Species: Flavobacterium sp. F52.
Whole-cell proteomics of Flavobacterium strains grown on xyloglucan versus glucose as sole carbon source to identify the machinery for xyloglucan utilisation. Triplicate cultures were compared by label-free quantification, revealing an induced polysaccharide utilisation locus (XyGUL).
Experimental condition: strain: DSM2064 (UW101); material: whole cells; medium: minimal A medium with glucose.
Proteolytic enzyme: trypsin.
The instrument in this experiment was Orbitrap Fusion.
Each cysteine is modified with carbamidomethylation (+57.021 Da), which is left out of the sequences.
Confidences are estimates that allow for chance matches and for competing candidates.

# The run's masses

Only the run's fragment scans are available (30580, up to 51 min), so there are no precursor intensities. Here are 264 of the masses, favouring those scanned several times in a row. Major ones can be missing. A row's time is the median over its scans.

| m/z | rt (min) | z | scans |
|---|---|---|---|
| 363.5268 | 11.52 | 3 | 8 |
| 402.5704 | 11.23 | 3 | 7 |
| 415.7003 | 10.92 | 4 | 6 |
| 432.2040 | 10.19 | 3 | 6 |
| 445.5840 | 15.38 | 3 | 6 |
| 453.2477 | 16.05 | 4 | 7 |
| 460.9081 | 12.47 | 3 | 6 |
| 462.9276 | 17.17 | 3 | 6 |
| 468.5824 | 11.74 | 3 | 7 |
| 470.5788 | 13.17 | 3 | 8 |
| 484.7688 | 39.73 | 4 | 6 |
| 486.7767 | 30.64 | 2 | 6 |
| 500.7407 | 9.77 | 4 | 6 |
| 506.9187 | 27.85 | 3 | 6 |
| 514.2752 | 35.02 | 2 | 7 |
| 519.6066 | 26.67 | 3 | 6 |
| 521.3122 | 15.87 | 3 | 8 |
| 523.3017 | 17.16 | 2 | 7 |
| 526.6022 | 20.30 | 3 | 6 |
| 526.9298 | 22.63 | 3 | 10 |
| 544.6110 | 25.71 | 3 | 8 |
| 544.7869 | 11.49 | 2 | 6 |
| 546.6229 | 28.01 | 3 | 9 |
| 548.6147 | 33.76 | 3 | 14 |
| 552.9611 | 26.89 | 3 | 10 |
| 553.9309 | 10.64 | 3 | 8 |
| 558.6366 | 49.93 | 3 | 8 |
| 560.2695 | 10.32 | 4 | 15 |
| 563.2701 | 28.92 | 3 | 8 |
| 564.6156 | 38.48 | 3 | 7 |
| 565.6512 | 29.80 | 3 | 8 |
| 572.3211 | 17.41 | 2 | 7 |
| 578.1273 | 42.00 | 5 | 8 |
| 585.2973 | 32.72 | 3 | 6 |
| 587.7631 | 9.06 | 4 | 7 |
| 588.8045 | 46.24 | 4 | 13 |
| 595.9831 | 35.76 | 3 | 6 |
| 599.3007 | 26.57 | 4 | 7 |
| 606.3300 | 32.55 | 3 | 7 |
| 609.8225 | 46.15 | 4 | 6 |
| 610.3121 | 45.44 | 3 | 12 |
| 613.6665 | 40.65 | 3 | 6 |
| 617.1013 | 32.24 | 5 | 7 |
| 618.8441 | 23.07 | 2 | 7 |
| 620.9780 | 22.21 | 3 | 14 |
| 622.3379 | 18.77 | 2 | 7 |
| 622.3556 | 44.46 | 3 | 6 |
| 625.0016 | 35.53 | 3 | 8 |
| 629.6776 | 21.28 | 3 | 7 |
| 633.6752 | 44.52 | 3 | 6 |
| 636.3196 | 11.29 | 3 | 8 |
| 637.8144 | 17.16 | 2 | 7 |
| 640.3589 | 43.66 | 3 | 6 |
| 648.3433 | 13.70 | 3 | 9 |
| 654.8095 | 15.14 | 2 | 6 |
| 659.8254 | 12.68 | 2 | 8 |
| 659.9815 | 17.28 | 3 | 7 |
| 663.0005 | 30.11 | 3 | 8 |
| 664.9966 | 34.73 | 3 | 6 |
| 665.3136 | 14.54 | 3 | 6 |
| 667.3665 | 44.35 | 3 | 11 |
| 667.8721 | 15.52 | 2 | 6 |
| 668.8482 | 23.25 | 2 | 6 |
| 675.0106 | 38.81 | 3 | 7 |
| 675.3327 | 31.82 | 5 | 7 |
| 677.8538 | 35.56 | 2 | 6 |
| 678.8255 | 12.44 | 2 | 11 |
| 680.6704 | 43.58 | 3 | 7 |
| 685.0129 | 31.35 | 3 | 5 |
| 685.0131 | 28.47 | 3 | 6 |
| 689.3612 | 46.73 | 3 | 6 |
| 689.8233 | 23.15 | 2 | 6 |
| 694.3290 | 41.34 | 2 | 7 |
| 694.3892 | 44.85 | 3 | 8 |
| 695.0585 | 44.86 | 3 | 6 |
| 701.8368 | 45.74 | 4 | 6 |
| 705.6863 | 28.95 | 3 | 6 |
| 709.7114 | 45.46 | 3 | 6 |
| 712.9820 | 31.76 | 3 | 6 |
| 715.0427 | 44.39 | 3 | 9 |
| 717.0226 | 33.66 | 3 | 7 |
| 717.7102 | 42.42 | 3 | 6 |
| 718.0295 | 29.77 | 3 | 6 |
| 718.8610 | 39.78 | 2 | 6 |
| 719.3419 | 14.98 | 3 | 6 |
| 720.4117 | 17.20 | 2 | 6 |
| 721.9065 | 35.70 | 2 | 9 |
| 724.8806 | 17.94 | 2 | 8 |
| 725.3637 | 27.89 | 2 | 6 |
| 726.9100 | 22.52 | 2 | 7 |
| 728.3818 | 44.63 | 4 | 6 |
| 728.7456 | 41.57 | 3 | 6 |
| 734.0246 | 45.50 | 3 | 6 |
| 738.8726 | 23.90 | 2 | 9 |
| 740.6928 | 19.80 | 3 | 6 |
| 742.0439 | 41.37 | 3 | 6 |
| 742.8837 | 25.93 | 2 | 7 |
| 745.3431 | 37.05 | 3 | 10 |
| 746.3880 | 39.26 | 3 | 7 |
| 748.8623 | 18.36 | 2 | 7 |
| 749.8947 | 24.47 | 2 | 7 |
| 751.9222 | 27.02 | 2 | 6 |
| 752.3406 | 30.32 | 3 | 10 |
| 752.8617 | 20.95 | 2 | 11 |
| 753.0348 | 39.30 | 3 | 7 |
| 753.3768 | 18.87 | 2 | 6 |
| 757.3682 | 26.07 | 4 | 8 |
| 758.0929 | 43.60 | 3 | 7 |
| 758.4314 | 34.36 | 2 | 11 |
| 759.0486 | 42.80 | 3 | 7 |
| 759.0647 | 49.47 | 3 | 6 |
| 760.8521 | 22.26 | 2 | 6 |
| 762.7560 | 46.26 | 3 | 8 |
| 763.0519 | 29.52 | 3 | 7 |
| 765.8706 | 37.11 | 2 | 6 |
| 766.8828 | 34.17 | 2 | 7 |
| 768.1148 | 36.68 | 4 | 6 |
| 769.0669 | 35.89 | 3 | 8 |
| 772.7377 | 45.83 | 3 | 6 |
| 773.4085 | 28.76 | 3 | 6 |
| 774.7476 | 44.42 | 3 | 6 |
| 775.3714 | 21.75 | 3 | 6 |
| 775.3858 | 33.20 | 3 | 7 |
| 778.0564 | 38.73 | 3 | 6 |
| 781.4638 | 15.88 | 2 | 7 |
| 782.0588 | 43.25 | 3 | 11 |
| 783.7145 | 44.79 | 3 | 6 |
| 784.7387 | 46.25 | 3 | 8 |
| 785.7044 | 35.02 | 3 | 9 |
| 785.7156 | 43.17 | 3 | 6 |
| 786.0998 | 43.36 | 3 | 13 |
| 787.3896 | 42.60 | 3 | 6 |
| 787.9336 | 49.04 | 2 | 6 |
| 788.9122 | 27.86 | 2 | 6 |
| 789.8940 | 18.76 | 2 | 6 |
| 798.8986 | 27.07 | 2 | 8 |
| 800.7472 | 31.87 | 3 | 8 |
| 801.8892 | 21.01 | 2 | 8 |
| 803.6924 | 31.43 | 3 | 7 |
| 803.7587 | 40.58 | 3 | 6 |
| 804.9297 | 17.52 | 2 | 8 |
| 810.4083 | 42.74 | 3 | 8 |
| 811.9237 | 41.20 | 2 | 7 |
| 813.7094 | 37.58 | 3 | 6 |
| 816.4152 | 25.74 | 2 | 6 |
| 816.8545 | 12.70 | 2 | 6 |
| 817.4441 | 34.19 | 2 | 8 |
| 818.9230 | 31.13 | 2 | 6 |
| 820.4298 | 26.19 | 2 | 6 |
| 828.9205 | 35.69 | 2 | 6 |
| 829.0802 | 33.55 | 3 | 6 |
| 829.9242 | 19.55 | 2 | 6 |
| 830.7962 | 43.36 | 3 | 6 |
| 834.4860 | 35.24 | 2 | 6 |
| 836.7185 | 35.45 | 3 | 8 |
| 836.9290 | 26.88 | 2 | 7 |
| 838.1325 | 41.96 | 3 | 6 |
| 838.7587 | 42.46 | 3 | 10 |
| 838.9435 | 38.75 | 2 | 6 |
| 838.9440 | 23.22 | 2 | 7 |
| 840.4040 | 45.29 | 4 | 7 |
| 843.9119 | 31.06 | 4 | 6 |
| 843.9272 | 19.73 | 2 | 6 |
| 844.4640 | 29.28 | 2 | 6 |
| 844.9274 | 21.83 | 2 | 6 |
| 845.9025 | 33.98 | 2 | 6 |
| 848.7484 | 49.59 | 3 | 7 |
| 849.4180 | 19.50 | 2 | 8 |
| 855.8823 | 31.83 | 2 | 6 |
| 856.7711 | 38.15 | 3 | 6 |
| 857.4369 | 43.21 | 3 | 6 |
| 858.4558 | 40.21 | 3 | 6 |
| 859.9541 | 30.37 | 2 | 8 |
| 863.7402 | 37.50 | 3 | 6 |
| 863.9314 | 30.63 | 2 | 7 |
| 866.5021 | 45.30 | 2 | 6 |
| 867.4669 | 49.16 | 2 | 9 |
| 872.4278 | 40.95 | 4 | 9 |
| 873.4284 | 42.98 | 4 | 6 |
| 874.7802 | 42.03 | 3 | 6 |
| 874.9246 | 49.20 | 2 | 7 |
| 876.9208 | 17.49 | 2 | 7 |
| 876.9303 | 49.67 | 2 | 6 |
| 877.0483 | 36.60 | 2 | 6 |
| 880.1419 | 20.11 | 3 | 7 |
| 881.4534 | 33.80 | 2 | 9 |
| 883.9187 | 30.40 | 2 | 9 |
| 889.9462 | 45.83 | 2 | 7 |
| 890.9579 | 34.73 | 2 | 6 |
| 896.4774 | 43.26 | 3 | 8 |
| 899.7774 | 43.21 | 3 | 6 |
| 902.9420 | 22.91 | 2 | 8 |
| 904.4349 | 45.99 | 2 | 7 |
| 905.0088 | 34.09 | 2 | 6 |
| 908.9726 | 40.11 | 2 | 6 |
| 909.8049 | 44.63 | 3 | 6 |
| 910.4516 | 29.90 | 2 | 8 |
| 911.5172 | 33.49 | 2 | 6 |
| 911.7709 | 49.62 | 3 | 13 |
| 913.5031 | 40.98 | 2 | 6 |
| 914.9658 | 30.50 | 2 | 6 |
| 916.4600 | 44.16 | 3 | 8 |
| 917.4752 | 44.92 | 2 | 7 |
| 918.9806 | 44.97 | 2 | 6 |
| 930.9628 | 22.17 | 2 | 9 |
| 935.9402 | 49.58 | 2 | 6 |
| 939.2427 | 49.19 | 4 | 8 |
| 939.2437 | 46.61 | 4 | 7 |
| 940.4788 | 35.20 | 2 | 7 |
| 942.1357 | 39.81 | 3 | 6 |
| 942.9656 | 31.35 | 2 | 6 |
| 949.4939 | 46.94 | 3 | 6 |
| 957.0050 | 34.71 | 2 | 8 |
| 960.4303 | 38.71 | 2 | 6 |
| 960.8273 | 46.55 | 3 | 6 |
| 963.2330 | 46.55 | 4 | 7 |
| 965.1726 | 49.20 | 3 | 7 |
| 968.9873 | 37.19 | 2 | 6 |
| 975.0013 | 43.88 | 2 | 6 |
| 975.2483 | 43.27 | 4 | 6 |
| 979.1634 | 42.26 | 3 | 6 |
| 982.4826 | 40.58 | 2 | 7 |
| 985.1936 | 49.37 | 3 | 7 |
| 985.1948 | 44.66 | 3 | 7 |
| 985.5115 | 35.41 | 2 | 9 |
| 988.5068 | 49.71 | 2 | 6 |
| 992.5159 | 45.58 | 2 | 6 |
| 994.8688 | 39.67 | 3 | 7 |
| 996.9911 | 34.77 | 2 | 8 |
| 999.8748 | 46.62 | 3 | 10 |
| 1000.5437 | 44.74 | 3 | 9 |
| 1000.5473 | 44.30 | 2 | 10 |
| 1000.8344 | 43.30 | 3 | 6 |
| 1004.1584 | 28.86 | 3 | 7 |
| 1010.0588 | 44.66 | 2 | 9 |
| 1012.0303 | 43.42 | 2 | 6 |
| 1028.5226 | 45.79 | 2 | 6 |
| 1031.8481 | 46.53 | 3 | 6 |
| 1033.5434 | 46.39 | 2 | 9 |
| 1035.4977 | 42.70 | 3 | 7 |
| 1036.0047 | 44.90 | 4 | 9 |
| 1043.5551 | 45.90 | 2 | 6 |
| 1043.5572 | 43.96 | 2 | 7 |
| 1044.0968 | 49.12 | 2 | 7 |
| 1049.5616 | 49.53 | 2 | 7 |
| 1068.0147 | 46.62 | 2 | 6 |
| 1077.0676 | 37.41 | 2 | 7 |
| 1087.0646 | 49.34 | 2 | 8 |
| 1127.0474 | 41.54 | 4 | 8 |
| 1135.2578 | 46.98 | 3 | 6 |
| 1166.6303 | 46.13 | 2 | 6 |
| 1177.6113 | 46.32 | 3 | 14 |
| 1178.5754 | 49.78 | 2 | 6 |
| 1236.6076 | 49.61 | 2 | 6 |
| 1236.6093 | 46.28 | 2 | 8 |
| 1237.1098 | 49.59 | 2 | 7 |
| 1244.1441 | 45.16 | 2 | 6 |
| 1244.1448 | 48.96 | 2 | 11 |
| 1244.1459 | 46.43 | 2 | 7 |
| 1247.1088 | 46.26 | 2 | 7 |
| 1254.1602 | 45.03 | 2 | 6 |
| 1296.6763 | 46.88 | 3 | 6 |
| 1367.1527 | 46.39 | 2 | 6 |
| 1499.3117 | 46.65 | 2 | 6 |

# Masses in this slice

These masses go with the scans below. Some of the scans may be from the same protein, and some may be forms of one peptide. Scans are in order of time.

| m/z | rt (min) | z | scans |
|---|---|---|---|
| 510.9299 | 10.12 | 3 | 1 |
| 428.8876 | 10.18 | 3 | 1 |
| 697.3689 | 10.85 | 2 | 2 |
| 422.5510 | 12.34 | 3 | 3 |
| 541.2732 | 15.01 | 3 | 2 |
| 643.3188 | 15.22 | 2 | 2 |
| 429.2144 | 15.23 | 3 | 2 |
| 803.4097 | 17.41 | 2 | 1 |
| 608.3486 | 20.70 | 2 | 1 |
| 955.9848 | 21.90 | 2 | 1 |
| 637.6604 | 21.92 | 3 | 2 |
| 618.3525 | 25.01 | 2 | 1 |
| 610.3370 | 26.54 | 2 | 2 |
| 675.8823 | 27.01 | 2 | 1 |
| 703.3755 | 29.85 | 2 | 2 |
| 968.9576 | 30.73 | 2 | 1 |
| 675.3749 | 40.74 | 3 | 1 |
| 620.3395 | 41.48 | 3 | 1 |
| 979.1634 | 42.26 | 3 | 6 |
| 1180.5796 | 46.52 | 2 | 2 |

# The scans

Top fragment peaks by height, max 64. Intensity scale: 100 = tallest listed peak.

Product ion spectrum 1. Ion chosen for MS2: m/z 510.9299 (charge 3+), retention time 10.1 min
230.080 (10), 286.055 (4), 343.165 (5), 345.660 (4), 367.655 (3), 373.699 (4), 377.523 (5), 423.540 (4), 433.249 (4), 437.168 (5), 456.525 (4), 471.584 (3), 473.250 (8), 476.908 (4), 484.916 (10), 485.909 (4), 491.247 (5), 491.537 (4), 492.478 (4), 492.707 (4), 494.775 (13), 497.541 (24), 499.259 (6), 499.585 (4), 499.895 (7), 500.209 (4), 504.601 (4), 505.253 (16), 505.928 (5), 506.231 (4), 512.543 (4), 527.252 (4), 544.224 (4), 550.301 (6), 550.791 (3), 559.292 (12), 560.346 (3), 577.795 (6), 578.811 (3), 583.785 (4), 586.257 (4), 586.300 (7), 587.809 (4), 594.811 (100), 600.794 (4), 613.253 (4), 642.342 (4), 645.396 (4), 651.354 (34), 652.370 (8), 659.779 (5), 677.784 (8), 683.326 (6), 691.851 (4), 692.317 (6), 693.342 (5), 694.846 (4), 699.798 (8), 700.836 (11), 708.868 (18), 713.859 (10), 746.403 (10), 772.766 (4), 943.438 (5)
Explained peaks:
b2 230.080
b3 343.165
y7(2+) 373.699
y9(2+) 494.775
precursor-NH3(3+) 505.253
y10-H2O(2+) 550.301
y10-NH3(2+) 550.791
y10(2+) 559.292
y5 560.346
y11-NH3(2+) 586.300
y11(2+) 594.811
y12-H2O(2+) 642.342
y12(2+) 651.354
y13(2+) 708.868
y7 746.403
Ranking:
#1 NDIAENKGEKGEVK (confidence 99%)

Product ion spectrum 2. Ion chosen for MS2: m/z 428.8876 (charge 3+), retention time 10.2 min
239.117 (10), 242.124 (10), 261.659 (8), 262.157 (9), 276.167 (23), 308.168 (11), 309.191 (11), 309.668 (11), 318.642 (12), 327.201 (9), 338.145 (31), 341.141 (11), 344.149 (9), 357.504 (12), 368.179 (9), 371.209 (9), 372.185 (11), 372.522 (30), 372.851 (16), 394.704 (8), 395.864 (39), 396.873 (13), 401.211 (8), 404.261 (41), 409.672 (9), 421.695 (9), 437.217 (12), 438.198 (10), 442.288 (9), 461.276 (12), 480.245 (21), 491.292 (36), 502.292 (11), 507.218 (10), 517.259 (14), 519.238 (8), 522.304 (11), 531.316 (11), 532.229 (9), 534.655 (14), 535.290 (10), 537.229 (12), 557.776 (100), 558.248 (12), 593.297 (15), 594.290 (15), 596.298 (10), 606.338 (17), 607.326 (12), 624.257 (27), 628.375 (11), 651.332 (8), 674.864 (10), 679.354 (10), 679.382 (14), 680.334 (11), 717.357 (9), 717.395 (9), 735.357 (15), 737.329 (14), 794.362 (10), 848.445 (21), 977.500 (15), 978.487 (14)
Explained peaks:
y2 276.167
b3 308.168
internal AHE 338.145
y6(2+) 368.179
y9(3+) 372.185
y10(3+) 395.864
y3 404.261
b4 437.217
y8-H2O(2+) 480.245
y4 491.292
y9(2+) 557.776
y10(2+) 593.297
b6 679.354
y6-H2O 717.357
y6 735.357
b7 794.362
y7 848.445
y8 977.500
Ranking:
#1 VAHELEDSKTR (confidence 99%)

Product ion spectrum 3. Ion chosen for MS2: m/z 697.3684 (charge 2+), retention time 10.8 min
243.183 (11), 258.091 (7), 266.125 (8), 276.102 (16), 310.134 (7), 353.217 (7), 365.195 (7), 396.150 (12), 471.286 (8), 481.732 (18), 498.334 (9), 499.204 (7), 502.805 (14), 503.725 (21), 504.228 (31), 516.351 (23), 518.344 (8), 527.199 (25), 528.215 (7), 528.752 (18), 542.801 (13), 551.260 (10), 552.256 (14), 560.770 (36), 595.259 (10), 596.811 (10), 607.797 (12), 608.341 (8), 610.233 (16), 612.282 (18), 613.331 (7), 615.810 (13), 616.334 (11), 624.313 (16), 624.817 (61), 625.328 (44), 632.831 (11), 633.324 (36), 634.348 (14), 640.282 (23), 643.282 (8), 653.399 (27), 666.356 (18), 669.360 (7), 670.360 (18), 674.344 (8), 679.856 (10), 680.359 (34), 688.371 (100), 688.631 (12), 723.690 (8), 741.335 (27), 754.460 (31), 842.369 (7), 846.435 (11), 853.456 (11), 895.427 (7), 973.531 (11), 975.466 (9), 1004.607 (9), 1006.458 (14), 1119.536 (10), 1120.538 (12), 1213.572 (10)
Explained peaks:
b3-H2O 258.091
b3 276.102
internal NHL 365.195
y8(2+) 502.805
b9(2+) 503.725
y4 516.351
b5 527.199
b10-H2O(2+) 551.260
b11-NH3(2+) 615.810
y10-H2O(2+) 616.334
b11(2+) 624.313
b6 640.282
y5 653.399
precursor-H2O(2+) 688.371
b7 741.335
y6 754.460
y8 1004.607
b9 1006.458
b10 1119.536
b10 isotope 1120.538
Ranking:
#1 GSMNHLTHQLKK (confidence 99%)

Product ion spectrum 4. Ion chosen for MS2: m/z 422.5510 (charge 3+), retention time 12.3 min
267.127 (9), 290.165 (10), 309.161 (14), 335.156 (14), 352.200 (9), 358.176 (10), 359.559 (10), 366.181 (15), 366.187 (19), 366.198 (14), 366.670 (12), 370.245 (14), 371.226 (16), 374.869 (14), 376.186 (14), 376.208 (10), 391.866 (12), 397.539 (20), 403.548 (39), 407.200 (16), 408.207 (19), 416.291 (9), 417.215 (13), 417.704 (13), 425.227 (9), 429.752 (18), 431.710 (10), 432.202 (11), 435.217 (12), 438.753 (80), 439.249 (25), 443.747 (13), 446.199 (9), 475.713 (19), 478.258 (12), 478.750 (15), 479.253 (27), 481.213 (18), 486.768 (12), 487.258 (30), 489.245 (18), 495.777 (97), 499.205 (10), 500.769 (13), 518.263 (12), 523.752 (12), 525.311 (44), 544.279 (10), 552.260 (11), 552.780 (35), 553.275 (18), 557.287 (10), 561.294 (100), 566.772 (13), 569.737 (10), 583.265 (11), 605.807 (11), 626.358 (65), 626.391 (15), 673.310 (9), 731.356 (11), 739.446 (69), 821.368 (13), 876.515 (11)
Relative to scan 3, this peptide measures about 128.09 Da lighter. Moved by the same mass, divided by the ion's charge: that scan's y5 to 525.311 (y4 here), y6 to 626.358 (y5 here), y8(2+) to 438.753 (y7(2+) here).
Explained peaks:
y3-H2O 370.245
y3-NH3 371.226
y7-H2O(2+) 429.752
y7(2+) 438.753
y8-H2O(2+) 486.768
y8-NH3(2+) 487.258
y8(2+) 495.777
y4 525.311
y9-NH3(2+) 552.780
y9(2+) 561.294
y5 626.358
y6 739.446
Ranking:
#1 GSMNHLTHQLK (confidence 99%)

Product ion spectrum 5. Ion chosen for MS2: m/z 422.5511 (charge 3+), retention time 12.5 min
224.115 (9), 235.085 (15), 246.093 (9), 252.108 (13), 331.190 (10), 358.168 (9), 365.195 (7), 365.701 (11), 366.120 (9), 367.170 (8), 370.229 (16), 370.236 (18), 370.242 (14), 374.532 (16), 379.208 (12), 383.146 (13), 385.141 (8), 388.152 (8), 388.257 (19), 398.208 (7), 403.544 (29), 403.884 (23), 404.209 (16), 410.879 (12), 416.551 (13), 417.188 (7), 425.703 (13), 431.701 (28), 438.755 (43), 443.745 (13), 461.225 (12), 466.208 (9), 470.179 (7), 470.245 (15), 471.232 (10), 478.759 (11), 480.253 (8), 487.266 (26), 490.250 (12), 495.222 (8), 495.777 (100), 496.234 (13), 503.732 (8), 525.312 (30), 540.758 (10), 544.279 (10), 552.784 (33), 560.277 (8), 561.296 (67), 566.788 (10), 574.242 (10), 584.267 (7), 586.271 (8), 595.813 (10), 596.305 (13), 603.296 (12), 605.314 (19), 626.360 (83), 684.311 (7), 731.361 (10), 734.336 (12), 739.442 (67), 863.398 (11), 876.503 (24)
The same precursor as scan 4 and at about the same time. Shared peaks include scan 4's y4, y5, y6, y7(2+), y8(2+) and y9(2+).
Explained peaks:
internal NH-CO 224.115
internal NH 252.108
internal NHL 365.195
internal THQ 367.170
y6(2+) 370.229
y3-H2O 370.242
y9(3+) 374.532
internal HQL 379.208
internal MNH 383.146
y3 388.257
y10(3+) 403.544
precursor-H2O(3+) 416.551
y7(2+) 438.755
internal SMNH 470.179
internal LTHQ 480.253
y8-NH3(2+) 487.266
b9-NH3(2+) 495.222
y8(2+) 495.777
internal MNHL 496.234
b9(2+) 503.732
y4 525.312
y9-NH3(2+) 552.784
b10(2+) 560.277
y9(2+) 561.296
y10-H2O(2+) 595.813
y10-NH3(2+) 596.305
y5 626.360
y6 739.442
y7 876.503
Ranking:
#1 GSMNHLTHQLK (confidence 99%)

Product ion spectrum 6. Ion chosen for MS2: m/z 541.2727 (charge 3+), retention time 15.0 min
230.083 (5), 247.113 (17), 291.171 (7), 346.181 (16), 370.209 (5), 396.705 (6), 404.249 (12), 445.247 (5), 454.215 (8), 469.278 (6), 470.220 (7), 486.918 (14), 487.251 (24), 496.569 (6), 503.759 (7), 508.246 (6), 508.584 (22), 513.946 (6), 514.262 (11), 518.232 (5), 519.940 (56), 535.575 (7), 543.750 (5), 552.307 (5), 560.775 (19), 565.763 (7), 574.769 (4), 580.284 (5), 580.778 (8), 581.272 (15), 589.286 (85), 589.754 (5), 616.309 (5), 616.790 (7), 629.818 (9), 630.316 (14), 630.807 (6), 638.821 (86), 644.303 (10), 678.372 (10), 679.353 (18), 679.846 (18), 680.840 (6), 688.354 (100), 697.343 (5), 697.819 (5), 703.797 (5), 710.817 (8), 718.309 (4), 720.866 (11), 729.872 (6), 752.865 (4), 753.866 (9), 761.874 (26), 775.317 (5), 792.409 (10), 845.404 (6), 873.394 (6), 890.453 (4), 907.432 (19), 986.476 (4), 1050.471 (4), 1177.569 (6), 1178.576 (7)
Explained peaks:
b2 247.113
y3 291.171
b3 346.181
internal VVGN 370.209
y7(2+) 396.705
y4 404.249
b4 445.247
y8(2+) 454.215
y9(2+) 503.759
precursor-CH4SO(3+) 519.940
y10(2+) 560.775
y11-H2O(2+) 580.284
y11-NH3(2+) 580.778
y11(2+) 589.286
b6 616.309
y12-H2O(2+) 629.818
y12-NH3(2+) 630.316
y12(2+) 638.821
y6 678.372
y13-H2O(2+) 679.353
y13-NH3(2+) 679.846
y13(2+) 688.354
y14-CH4SO(2+) 729.872
y14-H2O(2+) 752.865
y14(2+) 761.874
y7 792.409
y8 907.432
y11 1177.569
y11 isotope 1178.576
Ranking:
#1 VM(ox)VVGNVDNHHLSGK (confidence 99%)

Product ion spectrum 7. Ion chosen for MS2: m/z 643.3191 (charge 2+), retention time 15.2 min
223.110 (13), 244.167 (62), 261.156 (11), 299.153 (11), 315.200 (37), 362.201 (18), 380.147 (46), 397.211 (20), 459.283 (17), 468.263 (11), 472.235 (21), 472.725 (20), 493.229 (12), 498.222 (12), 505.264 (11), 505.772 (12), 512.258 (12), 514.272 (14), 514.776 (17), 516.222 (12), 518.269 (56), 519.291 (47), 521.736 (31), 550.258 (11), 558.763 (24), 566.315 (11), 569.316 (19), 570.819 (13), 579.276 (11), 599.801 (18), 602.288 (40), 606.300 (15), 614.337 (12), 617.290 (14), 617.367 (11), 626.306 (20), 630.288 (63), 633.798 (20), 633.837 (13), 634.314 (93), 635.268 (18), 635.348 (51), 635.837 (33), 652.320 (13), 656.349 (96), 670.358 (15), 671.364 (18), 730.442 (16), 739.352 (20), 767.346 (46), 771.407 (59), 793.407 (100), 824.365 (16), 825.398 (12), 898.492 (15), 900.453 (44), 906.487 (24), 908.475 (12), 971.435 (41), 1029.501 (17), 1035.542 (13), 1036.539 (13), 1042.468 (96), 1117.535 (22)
Explained peaks:
a2 223.110
y2 244.167
y3 315.200
b3 380.147
y7(2+) 397.211
b4 493.229
y9(2+) 518.269
y5 519.291
b9(2+) 521.736
y10(2+) 599.801
a5 602.288
b5 630.288
precursor-H2O(2+) 634.314
y6 656.349
a6 739.352
b6 767.346
y7 793.407
b7 824.365
y8 906.487
b8 971.435
y9 1035.542
y9 isotope 1036.539
b9 1042.468
Ranking:
#1 SYELHHGFAPK (confidence 99%)

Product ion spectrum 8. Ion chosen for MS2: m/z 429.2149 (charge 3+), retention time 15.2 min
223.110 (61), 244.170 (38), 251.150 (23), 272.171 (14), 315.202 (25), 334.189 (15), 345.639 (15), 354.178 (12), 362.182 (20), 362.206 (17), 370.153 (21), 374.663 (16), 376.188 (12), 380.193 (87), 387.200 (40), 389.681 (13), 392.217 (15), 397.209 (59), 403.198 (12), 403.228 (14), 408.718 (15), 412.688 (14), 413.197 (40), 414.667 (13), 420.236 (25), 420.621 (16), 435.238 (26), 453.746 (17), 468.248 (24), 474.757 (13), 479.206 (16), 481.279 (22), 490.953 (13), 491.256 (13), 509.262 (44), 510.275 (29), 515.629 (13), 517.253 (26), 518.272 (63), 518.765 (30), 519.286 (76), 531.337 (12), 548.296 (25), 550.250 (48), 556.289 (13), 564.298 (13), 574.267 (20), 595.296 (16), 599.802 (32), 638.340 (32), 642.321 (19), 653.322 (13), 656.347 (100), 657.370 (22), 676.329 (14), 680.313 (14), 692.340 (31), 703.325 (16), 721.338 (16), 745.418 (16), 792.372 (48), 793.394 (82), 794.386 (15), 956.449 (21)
The same neutral mass as scan 7, in a different charge state and at about the same time. The peaks in common include that scan's y3, y5, y6, y7(2+), y9(2+) and y10(2+).
Explained peaks:
a2 223.110
y3 315.202
internal ELH-H2O 362.182
internal ELH 380.193
y7(2+) 397.209
b7(2+) 412.688
y8(2+) 453.746
y9-H2O(2+) 509.262
internal ELHH 517.253
y9(2+) 518.272
y5 519.286
y10(2+) 599.802
y6 656.347
Ranking:
#1 SYELHHGFAPK (confidence 99%)

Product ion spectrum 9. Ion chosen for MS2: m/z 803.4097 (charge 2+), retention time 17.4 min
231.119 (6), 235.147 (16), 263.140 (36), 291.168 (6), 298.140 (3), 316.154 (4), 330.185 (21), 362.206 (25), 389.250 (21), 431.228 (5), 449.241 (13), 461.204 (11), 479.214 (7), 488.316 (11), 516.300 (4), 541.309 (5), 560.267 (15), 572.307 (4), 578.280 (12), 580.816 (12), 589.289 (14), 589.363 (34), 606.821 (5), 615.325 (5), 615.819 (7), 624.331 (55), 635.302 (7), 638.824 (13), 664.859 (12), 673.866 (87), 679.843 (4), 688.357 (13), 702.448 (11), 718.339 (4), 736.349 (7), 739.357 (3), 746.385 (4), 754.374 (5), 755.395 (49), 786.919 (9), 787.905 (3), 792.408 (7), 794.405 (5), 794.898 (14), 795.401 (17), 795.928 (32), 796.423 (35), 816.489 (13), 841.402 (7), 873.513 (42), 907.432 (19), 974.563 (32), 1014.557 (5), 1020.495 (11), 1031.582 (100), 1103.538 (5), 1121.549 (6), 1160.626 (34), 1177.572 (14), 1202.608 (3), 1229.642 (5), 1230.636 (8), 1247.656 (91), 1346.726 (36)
Against scan 6, this peptide measures about 15.99 Da lighter. Recurring here: scan 6's y3, y7, y8, y11, y11(2+), y12(2+) and y13(2+). Moved by the same mass: scan 6's b2 to 231.119, b3 to 330.185.
Explained peaks:
b2 231.119
y3 291.168
b3 330.185
y5 541.309
y11(2+) 589.289
y12(2+) 638.824
y13-NH3(2+) 679.843
y13(2+) 688.357
y7 792.408
precursor-H2O(2+) 794.405
precursor-NH3(2+) 794.898
precursor-NH3(2+) isotope 795.401
y8 907.432
y11 1177.572
Ranking:
#1 VMVVGNVDNHHLSGK (confidence 90%)

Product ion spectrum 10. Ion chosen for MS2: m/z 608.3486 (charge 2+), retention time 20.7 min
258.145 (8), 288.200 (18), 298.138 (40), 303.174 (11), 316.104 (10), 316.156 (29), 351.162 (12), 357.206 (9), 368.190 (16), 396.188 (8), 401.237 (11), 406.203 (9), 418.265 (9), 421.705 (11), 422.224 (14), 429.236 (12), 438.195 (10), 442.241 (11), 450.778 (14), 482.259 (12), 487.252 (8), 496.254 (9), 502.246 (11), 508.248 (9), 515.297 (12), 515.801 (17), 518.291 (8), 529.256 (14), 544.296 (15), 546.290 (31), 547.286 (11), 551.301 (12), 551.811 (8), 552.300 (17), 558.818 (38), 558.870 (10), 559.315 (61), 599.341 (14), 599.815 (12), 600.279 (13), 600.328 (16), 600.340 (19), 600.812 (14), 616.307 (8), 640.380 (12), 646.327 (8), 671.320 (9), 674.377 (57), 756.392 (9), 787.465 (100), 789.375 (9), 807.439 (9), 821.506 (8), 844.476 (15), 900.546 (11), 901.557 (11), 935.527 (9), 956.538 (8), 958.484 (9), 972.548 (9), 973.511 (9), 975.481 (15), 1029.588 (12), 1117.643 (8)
Explained peaks:
internal KE 258.145
y2 288.200
b3-H2O 298.138
b3 316.156
a4 401.237
b4 429.236
y7(2+) 450.778
y8(2+) 515.297
y4-NH3 529.256
y4 546.290
y9(2+) 558.818
precursor-H2O(2+) 599.341
y5 674.377
y6 787.465
y7 900.546
y7 isotope 901.557
y8 1029.588
Ranking:
#1 VSEIIKEEIR (confidence 99%)

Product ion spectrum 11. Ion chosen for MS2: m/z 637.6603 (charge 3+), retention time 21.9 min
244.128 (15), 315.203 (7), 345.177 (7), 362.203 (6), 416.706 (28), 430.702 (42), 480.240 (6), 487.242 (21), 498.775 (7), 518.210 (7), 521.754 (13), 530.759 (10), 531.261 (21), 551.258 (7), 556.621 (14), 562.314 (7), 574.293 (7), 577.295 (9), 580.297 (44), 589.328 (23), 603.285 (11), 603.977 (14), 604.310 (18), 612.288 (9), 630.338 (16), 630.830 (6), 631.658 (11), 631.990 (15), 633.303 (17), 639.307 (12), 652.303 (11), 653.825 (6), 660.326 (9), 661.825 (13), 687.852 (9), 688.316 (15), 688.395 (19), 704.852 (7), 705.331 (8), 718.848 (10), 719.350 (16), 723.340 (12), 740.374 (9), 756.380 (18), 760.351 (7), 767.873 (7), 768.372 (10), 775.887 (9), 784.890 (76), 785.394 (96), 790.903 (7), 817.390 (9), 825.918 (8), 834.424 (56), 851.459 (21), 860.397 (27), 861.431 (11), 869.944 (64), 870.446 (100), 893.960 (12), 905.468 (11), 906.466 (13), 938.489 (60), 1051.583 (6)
Explained peaks:
b3 244.128
y3-NH3 345.177
y3 362.203
b9(2+) 430.702
b10(2+) 487.242
b11-H2O(2+) 521.754
b11(2+) 530.759
y15(3+) 556.621
y16(3+) 580.297
y5 589.328
b12-H2O(2+) 603.285
y17(3+) 603.977
y17(3+) isotope 604.310
b12(2+) 612.288
y11(2+) 630.338
precursor-H2O(3+) 631.658
precursor-NH3(3+) 631.990
b7 652.303
b13(2+) 661.825
y12(2+) 687.852
y6 688.395
b8-H2O 705.331
b14(2+) 718.848
b14(2+) isotope 719.350
b8 723.340
y13(2+) 756.380
y14-H2O(2+) 775.887
y14(2+) 784.890
y14(2+) isotope 785.394
b16(2+) 825.918
y15(2+) 834.424
y7 851.459
b9 860.397
y16-NH3(2+) 861.431
y16(2+) 869.944
y16(2+) isotope 870.446
y17(2+) 905.468
y8 938.489
y9 1051.583
Ranking:
#1 TAAVGHDAHISYVNLTNK (confidence 99%)

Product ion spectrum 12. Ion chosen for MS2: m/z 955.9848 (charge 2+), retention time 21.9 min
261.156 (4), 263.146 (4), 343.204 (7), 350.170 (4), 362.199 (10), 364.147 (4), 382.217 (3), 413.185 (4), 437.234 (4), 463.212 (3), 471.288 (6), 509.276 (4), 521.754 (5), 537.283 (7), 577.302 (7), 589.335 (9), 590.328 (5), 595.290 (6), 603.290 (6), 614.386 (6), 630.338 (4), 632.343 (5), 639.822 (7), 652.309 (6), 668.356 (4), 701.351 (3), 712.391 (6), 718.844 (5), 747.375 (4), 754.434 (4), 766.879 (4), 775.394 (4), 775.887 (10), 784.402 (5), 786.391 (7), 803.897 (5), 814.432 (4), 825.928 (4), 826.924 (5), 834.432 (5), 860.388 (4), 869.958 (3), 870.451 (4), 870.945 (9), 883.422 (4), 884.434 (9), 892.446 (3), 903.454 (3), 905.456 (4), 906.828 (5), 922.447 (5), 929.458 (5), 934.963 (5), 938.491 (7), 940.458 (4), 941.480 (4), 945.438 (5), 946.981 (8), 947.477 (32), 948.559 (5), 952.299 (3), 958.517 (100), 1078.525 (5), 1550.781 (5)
Same neutral mass as scan 11, at another charge and at about the same time. Shared peaks include that scan's b16(2+), y3, y5, y8, y11(2+), y15(2+), y16(2+) and y17(2+).
Explained peaks:
y2 261.156
b4 343.204
internal SYV 350.170
y3 362.199
b11-H2O(2+) 521.754
b6 537.283
y5 589.335
b12-H2O(2+) 603.290
y11(2+) 630.338
b7 652.309
b14(2+) 718.844
y13-H2O(2+) 747.375
b15-NH3(2+) 766.879
b15(2+) 775.394
y14-H2O(2+) 775.887
b16(2+) 825.928
y15(2+) 834.432
b9 860.388
y16(2+) 869.958
y17(2+) 905.456
y8 938.491
precursor-H2O(2+) 946.981
precursor-NH3(2+) 947.477
y14-H2O 1550.781
Ranking:
#1 TAAVGHDAHISYVNLTNK (confidence 99%)

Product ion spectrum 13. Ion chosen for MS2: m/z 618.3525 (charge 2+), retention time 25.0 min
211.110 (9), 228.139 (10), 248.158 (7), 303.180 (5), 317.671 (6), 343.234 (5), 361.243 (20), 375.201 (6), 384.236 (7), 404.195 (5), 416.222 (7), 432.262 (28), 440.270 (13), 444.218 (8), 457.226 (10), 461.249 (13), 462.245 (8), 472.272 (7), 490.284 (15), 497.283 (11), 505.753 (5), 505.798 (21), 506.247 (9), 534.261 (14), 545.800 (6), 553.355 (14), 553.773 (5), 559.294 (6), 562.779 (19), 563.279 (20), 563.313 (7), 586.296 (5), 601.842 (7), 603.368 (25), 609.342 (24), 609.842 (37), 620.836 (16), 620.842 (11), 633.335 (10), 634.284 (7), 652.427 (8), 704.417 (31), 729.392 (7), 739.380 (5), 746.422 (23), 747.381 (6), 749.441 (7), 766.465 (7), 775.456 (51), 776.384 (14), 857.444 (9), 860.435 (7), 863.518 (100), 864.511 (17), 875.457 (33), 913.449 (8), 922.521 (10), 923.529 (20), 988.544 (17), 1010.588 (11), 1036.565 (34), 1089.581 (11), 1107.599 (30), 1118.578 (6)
Explained peaks:
y2 248.158
y3-H2O 343.234
y3 361.243
b4-NH3 444.218
b4 461.249
y4-H2O 472.272
y4 490.284
y5 603.368
precursor-H2O(2+) 609.342
precursor-NH3(2+) 609.842
b6 633.335
y6 704.417
b7-NH3 729.392
b7 746.422
y7 775.456
b8-H2O 857.444
b8 875.457
y8 922.521
b9 988.544
y9 1036.565
b10 1089.581
y10 1107.599
Ranking:
#1 KANFATLELTK (confidence 99%)

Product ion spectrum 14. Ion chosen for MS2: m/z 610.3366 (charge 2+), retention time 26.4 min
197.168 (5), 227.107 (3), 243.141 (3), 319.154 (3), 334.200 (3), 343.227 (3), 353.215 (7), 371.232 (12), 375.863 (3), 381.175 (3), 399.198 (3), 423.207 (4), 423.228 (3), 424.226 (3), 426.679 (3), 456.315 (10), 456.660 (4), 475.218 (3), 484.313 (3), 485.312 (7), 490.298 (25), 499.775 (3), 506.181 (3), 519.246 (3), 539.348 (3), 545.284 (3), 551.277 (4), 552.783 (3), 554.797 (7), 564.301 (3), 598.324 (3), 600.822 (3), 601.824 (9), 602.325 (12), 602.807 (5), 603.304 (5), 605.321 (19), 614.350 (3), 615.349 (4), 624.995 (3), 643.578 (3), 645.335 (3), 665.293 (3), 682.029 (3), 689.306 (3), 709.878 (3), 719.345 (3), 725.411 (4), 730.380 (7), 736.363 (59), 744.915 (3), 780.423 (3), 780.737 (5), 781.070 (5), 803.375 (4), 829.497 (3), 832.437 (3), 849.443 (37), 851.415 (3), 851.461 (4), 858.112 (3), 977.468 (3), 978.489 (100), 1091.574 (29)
Explained peaks:
a3 343.227
b3-H2O 353.215
b3 371.232
a4 456.315
b4 484.313
y4 490.298
b5-NH3 598.324
precursor-NH3(2+) 601.824
precursor-NH3(2+) isotope 602.325
y5 605.321
b5 615.349
y6-NH3 719.345
b6 730.380
y6 736.363
y7 849.443
y8 978.489
y9 1091.574
Ranking:
#1 KIEIMDTTLR (confidence 99%)

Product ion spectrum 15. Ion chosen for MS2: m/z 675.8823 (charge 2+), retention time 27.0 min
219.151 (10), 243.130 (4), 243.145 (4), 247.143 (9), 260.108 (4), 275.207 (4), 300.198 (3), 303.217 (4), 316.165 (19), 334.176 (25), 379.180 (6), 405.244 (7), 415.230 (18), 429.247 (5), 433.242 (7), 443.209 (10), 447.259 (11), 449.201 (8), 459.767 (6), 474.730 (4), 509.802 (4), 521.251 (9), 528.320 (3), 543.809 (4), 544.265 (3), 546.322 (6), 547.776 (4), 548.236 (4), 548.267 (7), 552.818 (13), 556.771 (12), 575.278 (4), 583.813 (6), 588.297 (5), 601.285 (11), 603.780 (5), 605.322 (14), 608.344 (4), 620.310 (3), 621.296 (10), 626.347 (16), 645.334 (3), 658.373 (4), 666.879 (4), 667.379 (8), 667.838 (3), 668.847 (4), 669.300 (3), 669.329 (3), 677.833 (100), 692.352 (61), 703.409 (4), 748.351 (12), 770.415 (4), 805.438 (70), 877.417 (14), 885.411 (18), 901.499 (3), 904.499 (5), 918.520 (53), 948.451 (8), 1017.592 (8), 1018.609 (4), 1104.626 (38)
Explained peaks:
a2 219.151
internal NK 243.145
b2 247.143
y2 275.207
b3-H2O 316.165
b3 334.176
b4-H2O 415.230
b4 433.242
internal FSVL 447.259
y8(2+) 459.767
b5-H2O 528.320
y10-H2O(2+) 543.809
b5 546.322
y10(2+) 552.818
y5-NH3 588.297
y5 605.322
y11(2+) 626.347
precursor-H2O(2+) 666.879
precursor-NH3(2+) 667.379
y6 692.352
y7 805.438
y8-NH3 901.499
y8 918.520
y9 1017.592
y10 1104.626
Ranking:
#1 VFSVLLSSENKK (confidence 99%)

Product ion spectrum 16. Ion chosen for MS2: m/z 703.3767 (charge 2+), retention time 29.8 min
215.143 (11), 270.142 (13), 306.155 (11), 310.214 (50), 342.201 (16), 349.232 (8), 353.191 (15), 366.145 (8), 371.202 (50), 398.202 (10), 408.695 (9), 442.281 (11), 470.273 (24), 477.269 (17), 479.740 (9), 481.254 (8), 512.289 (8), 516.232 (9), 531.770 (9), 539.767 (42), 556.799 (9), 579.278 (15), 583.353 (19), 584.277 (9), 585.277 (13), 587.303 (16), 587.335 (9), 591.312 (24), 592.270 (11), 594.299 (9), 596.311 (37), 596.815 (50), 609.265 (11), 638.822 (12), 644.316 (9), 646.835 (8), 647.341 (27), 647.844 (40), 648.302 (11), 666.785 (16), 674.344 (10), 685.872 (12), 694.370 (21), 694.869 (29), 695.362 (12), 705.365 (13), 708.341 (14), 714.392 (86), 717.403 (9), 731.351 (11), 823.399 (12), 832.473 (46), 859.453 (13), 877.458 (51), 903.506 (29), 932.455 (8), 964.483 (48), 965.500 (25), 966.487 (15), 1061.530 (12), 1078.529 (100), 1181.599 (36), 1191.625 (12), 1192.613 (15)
Explained peaks:
b3-H2O 310.214
y3-H2O 353.191
y3 371.202
y4 470.273
internal MLVH 481.254
y9(2+) 539.767
y5 583.353
y10-H2O(2+) 587.303
y10(2+) 596.311
y10(2+) isotope 596.815
y11(2+) 646.835
b6-H2O 674.344
precursor-H2O(2+) 694.370
precursor-NH3(2+) 694.869
y6 714.392
b7 823.399
y7-H2O 859.453
y7 877.458
y8 964.483
y9 1078.529
y10 1191.625
Ranking:
#1 ITINSYMLVHSK (confidence 99%)

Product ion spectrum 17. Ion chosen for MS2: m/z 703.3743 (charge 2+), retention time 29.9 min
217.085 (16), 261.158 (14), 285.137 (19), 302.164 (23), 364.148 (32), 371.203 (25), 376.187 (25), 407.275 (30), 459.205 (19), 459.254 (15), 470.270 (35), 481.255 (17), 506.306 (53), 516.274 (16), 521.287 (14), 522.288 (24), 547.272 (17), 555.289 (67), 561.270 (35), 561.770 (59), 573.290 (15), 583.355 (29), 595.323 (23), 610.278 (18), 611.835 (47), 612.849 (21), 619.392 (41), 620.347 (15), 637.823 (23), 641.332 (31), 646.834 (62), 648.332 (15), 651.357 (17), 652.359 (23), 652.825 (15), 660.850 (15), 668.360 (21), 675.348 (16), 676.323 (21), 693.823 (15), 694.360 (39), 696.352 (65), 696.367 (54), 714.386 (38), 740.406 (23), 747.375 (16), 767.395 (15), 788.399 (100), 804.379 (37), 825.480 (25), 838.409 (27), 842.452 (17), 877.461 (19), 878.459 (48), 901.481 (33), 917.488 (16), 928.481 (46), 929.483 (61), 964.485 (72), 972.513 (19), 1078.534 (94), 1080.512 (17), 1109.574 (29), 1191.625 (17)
The same precursor as scan 16 and at about the same time. Recurring here: scan 16's y4, y5, y6, y7, y8, y9, y10 and y11(2+).
Explained peaks:
y3 371.203
y4 470.270
internal MLVH 481.255
y5 583.355
y11-H2O(2+) 637.823
y11(2+) 646.834
y6 714.386
y7 877.461
y8 964.485
y9 1078.534
y10 1191.625
Ranking:
#1 ITINSYMLVHSK (confidence 99%)

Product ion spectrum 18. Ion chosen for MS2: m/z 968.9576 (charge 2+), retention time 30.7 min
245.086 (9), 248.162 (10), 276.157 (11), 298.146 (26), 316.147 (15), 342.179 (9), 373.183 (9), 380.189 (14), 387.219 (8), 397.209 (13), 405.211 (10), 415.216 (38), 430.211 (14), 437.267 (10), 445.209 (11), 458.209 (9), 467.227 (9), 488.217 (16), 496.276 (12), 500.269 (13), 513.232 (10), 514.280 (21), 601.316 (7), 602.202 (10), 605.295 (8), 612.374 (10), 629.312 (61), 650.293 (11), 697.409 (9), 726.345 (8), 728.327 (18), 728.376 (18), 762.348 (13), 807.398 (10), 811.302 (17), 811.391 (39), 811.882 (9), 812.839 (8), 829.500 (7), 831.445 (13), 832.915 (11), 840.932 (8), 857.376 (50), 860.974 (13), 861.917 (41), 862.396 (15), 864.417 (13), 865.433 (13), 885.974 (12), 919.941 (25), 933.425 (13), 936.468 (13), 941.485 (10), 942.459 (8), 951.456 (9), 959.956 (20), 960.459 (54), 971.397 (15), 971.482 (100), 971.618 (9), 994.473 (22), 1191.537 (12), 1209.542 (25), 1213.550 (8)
Explained peaks:
y2 248.162
b3-H2O 298.146
b3 316.147
a4 387.219
b4-H2O 397.209
b4 415.216
b5-H2O 496.276
b5 514.280
a6 601.316
b6 629.312
b7 728.376
y14(2+) 811.391
y15(2+) 861.917
y7 864.417
precursor-H2O(2+) 959.956
precursor-NH3(2+) 960.459
y10-H2O 1191.537
y10 1209.542
Ranking:
#1 VDTVVDVSEEEAREMTK (confidence 99%)

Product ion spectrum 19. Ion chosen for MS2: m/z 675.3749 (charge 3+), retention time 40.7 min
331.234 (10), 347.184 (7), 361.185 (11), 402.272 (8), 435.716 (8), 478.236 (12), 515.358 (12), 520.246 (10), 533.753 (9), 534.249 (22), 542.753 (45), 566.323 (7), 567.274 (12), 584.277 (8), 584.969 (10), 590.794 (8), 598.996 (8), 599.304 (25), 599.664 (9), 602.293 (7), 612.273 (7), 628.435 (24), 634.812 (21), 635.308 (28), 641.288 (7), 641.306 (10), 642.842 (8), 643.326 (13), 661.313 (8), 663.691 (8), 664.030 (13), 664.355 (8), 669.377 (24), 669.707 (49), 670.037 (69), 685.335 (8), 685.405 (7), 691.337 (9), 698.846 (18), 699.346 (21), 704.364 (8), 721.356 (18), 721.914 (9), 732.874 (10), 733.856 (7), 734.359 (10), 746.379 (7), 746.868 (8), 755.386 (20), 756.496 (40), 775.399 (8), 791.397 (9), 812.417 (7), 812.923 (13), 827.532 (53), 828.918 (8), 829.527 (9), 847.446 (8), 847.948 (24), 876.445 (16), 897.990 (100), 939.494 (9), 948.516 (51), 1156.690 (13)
Explained peaks:
y3 331.234
b6(2+) 361.185
y4 402.272
b8(2+) 478.236
y5 515.358
b9-H2O(2+) 533.753
b9-NH3(2+) 534.249
b9(2+) 542.753
b5-NH3 567.274
b10-NH3(2+) 590.794
y16(3+) 598.996
b10(2+) 599.304
y6 628.435
b11(2+) 634.812
b11(2+) isotope 635.308
precursor-H2O(3+) 669.377
precursor-NH3(3+) 669.707
precursor-NH3(3+) isotope 670.037
b12(2+) 698.846
b12(2+) isotope 699.346
b6 721.356
b13-H2O(2+) 746.379
b13-NH3(2+) 746.868
b13(2+) 755.386
y7 756.496
y8 827.532
b15(2+) 847.446
y16(2+) 897.990
b17(2+) 939.494
y17(2+) 948.516
y11 1156.690
Ranking:
#1 KTPEQHFSEIAQIIALAK (confidence 99%)

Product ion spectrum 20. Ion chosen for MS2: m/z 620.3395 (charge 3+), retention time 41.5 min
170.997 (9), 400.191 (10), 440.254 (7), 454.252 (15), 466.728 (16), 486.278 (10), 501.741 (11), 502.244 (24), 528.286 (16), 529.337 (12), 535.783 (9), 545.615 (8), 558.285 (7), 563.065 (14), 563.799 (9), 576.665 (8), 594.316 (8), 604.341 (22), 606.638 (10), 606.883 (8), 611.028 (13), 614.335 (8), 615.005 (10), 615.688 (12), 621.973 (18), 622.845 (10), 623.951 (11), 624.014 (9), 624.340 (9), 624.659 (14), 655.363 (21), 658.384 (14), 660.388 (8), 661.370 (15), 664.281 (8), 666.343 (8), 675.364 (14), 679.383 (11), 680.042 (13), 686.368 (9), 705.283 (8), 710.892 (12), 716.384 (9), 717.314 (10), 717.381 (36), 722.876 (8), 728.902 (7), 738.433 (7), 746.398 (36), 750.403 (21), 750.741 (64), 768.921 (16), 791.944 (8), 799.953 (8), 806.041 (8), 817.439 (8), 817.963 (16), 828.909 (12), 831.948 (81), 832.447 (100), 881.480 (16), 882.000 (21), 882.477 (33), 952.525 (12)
Explained peaks: none made
Ranking: no peptide assigned

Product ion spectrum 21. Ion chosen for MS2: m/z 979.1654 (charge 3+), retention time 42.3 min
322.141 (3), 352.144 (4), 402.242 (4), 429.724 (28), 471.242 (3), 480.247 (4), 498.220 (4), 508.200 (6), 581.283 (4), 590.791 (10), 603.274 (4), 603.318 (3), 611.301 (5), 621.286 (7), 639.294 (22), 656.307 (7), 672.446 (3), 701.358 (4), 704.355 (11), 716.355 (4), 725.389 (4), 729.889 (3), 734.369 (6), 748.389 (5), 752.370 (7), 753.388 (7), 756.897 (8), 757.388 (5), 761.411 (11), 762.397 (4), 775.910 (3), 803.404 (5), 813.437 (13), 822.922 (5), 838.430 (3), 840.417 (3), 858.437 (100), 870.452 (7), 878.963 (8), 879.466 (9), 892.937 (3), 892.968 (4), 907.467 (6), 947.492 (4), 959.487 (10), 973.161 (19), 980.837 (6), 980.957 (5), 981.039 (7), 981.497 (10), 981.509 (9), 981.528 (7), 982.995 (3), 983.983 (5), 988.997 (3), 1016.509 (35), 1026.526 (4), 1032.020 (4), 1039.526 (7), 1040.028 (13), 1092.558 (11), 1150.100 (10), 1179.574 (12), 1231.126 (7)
Explained peaks: none made
Ranking: not identified

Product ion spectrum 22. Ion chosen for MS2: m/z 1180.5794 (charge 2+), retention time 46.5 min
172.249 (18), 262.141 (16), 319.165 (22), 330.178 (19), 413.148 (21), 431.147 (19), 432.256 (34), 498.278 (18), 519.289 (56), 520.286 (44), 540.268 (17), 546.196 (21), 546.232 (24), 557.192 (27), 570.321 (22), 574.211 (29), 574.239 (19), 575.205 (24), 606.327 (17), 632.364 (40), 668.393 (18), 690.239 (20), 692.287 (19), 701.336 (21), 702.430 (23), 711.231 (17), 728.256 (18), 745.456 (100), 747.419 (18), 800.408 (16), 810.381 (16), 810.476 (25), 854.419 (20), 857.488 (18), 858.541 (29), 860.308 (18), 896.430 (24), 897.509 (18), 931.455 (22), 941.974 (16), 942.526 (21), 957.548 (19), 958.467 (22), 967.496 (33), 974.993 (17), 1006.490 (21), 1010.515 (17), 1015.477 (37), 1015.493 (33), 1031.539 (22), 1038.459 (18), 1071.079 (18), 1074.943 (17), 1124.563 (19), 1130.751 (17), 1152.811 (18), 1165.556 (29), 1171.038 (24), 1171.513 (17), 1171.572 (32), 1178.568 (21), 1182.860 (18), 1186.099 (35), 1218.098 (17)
Explained peaks: none made
Ranking: no reliable match

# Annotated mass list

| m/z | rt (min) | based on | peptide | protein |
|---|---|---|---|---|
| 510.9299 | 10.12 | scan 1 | NDIAENKGEKGEVK | - |
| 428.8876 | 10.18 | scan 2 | VAHELEDSKTR | - |
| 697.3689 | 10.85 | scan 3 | GSMNHLTHQLKK | (R)-citramalate synthase (A0A444W2W8) |
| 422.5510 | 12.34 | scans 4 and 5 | GSMNHLTHQLK | (R)-citramalate synthase (A0A444W2W8) |
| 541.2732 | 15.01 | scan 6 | VM(ox)VVGNVDNHHLSGK | - |
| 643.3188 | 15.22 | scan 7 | SYELHHGFAPK | - |
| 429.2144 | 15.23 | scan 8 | SYELHHGFAPK | - |
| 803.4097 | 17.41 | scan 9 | VMVVGNVDNHHLSGK | - |
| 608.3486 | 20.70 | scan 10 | VSEIIKEEIR | - |
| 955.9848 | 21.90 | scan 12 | TAAVGHDAHISYVNLTNK | - |
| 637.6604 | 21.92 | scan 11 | TAAVGHDAHISYVNLTNK | - |
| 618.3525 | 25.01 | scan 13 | KANFATLELTK | 3-hydroxyacyl-CoA dehydrogenase (A0A444W4Y8) |
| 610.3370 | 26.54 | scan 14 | KIEIMDTTLR | (R)-citramalate synthase (A0A444W2W8) |
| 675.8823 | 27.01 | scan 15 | VFSVLLSSENKK | - |
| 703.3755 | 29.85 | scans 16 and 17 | ITINSYMLVHSK | (R)-citramalate synthase (A0A444W2W8) |
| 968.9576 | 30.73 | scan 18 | VDTVVDVSEEEAREMTK | - |
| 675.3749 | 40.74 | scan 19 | KTPEQHFSEIAQIIALAK | a variant or close relative of (R)-citramalate synthase (A0A444W2W8) |
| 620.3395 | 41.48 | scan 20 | not assigned | - |
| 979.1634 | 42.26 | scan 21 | not assigned | - |
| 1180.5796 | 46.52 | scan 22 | not assigned | - |

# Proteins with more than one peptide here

- Scans 3, 4, 5, 14, 16, 17 and 19: 5 peptides of (R)-citramalate synthase (NU08_0889, A0A444W2W8, Flavobacterium anhuiense) or of its close relatives.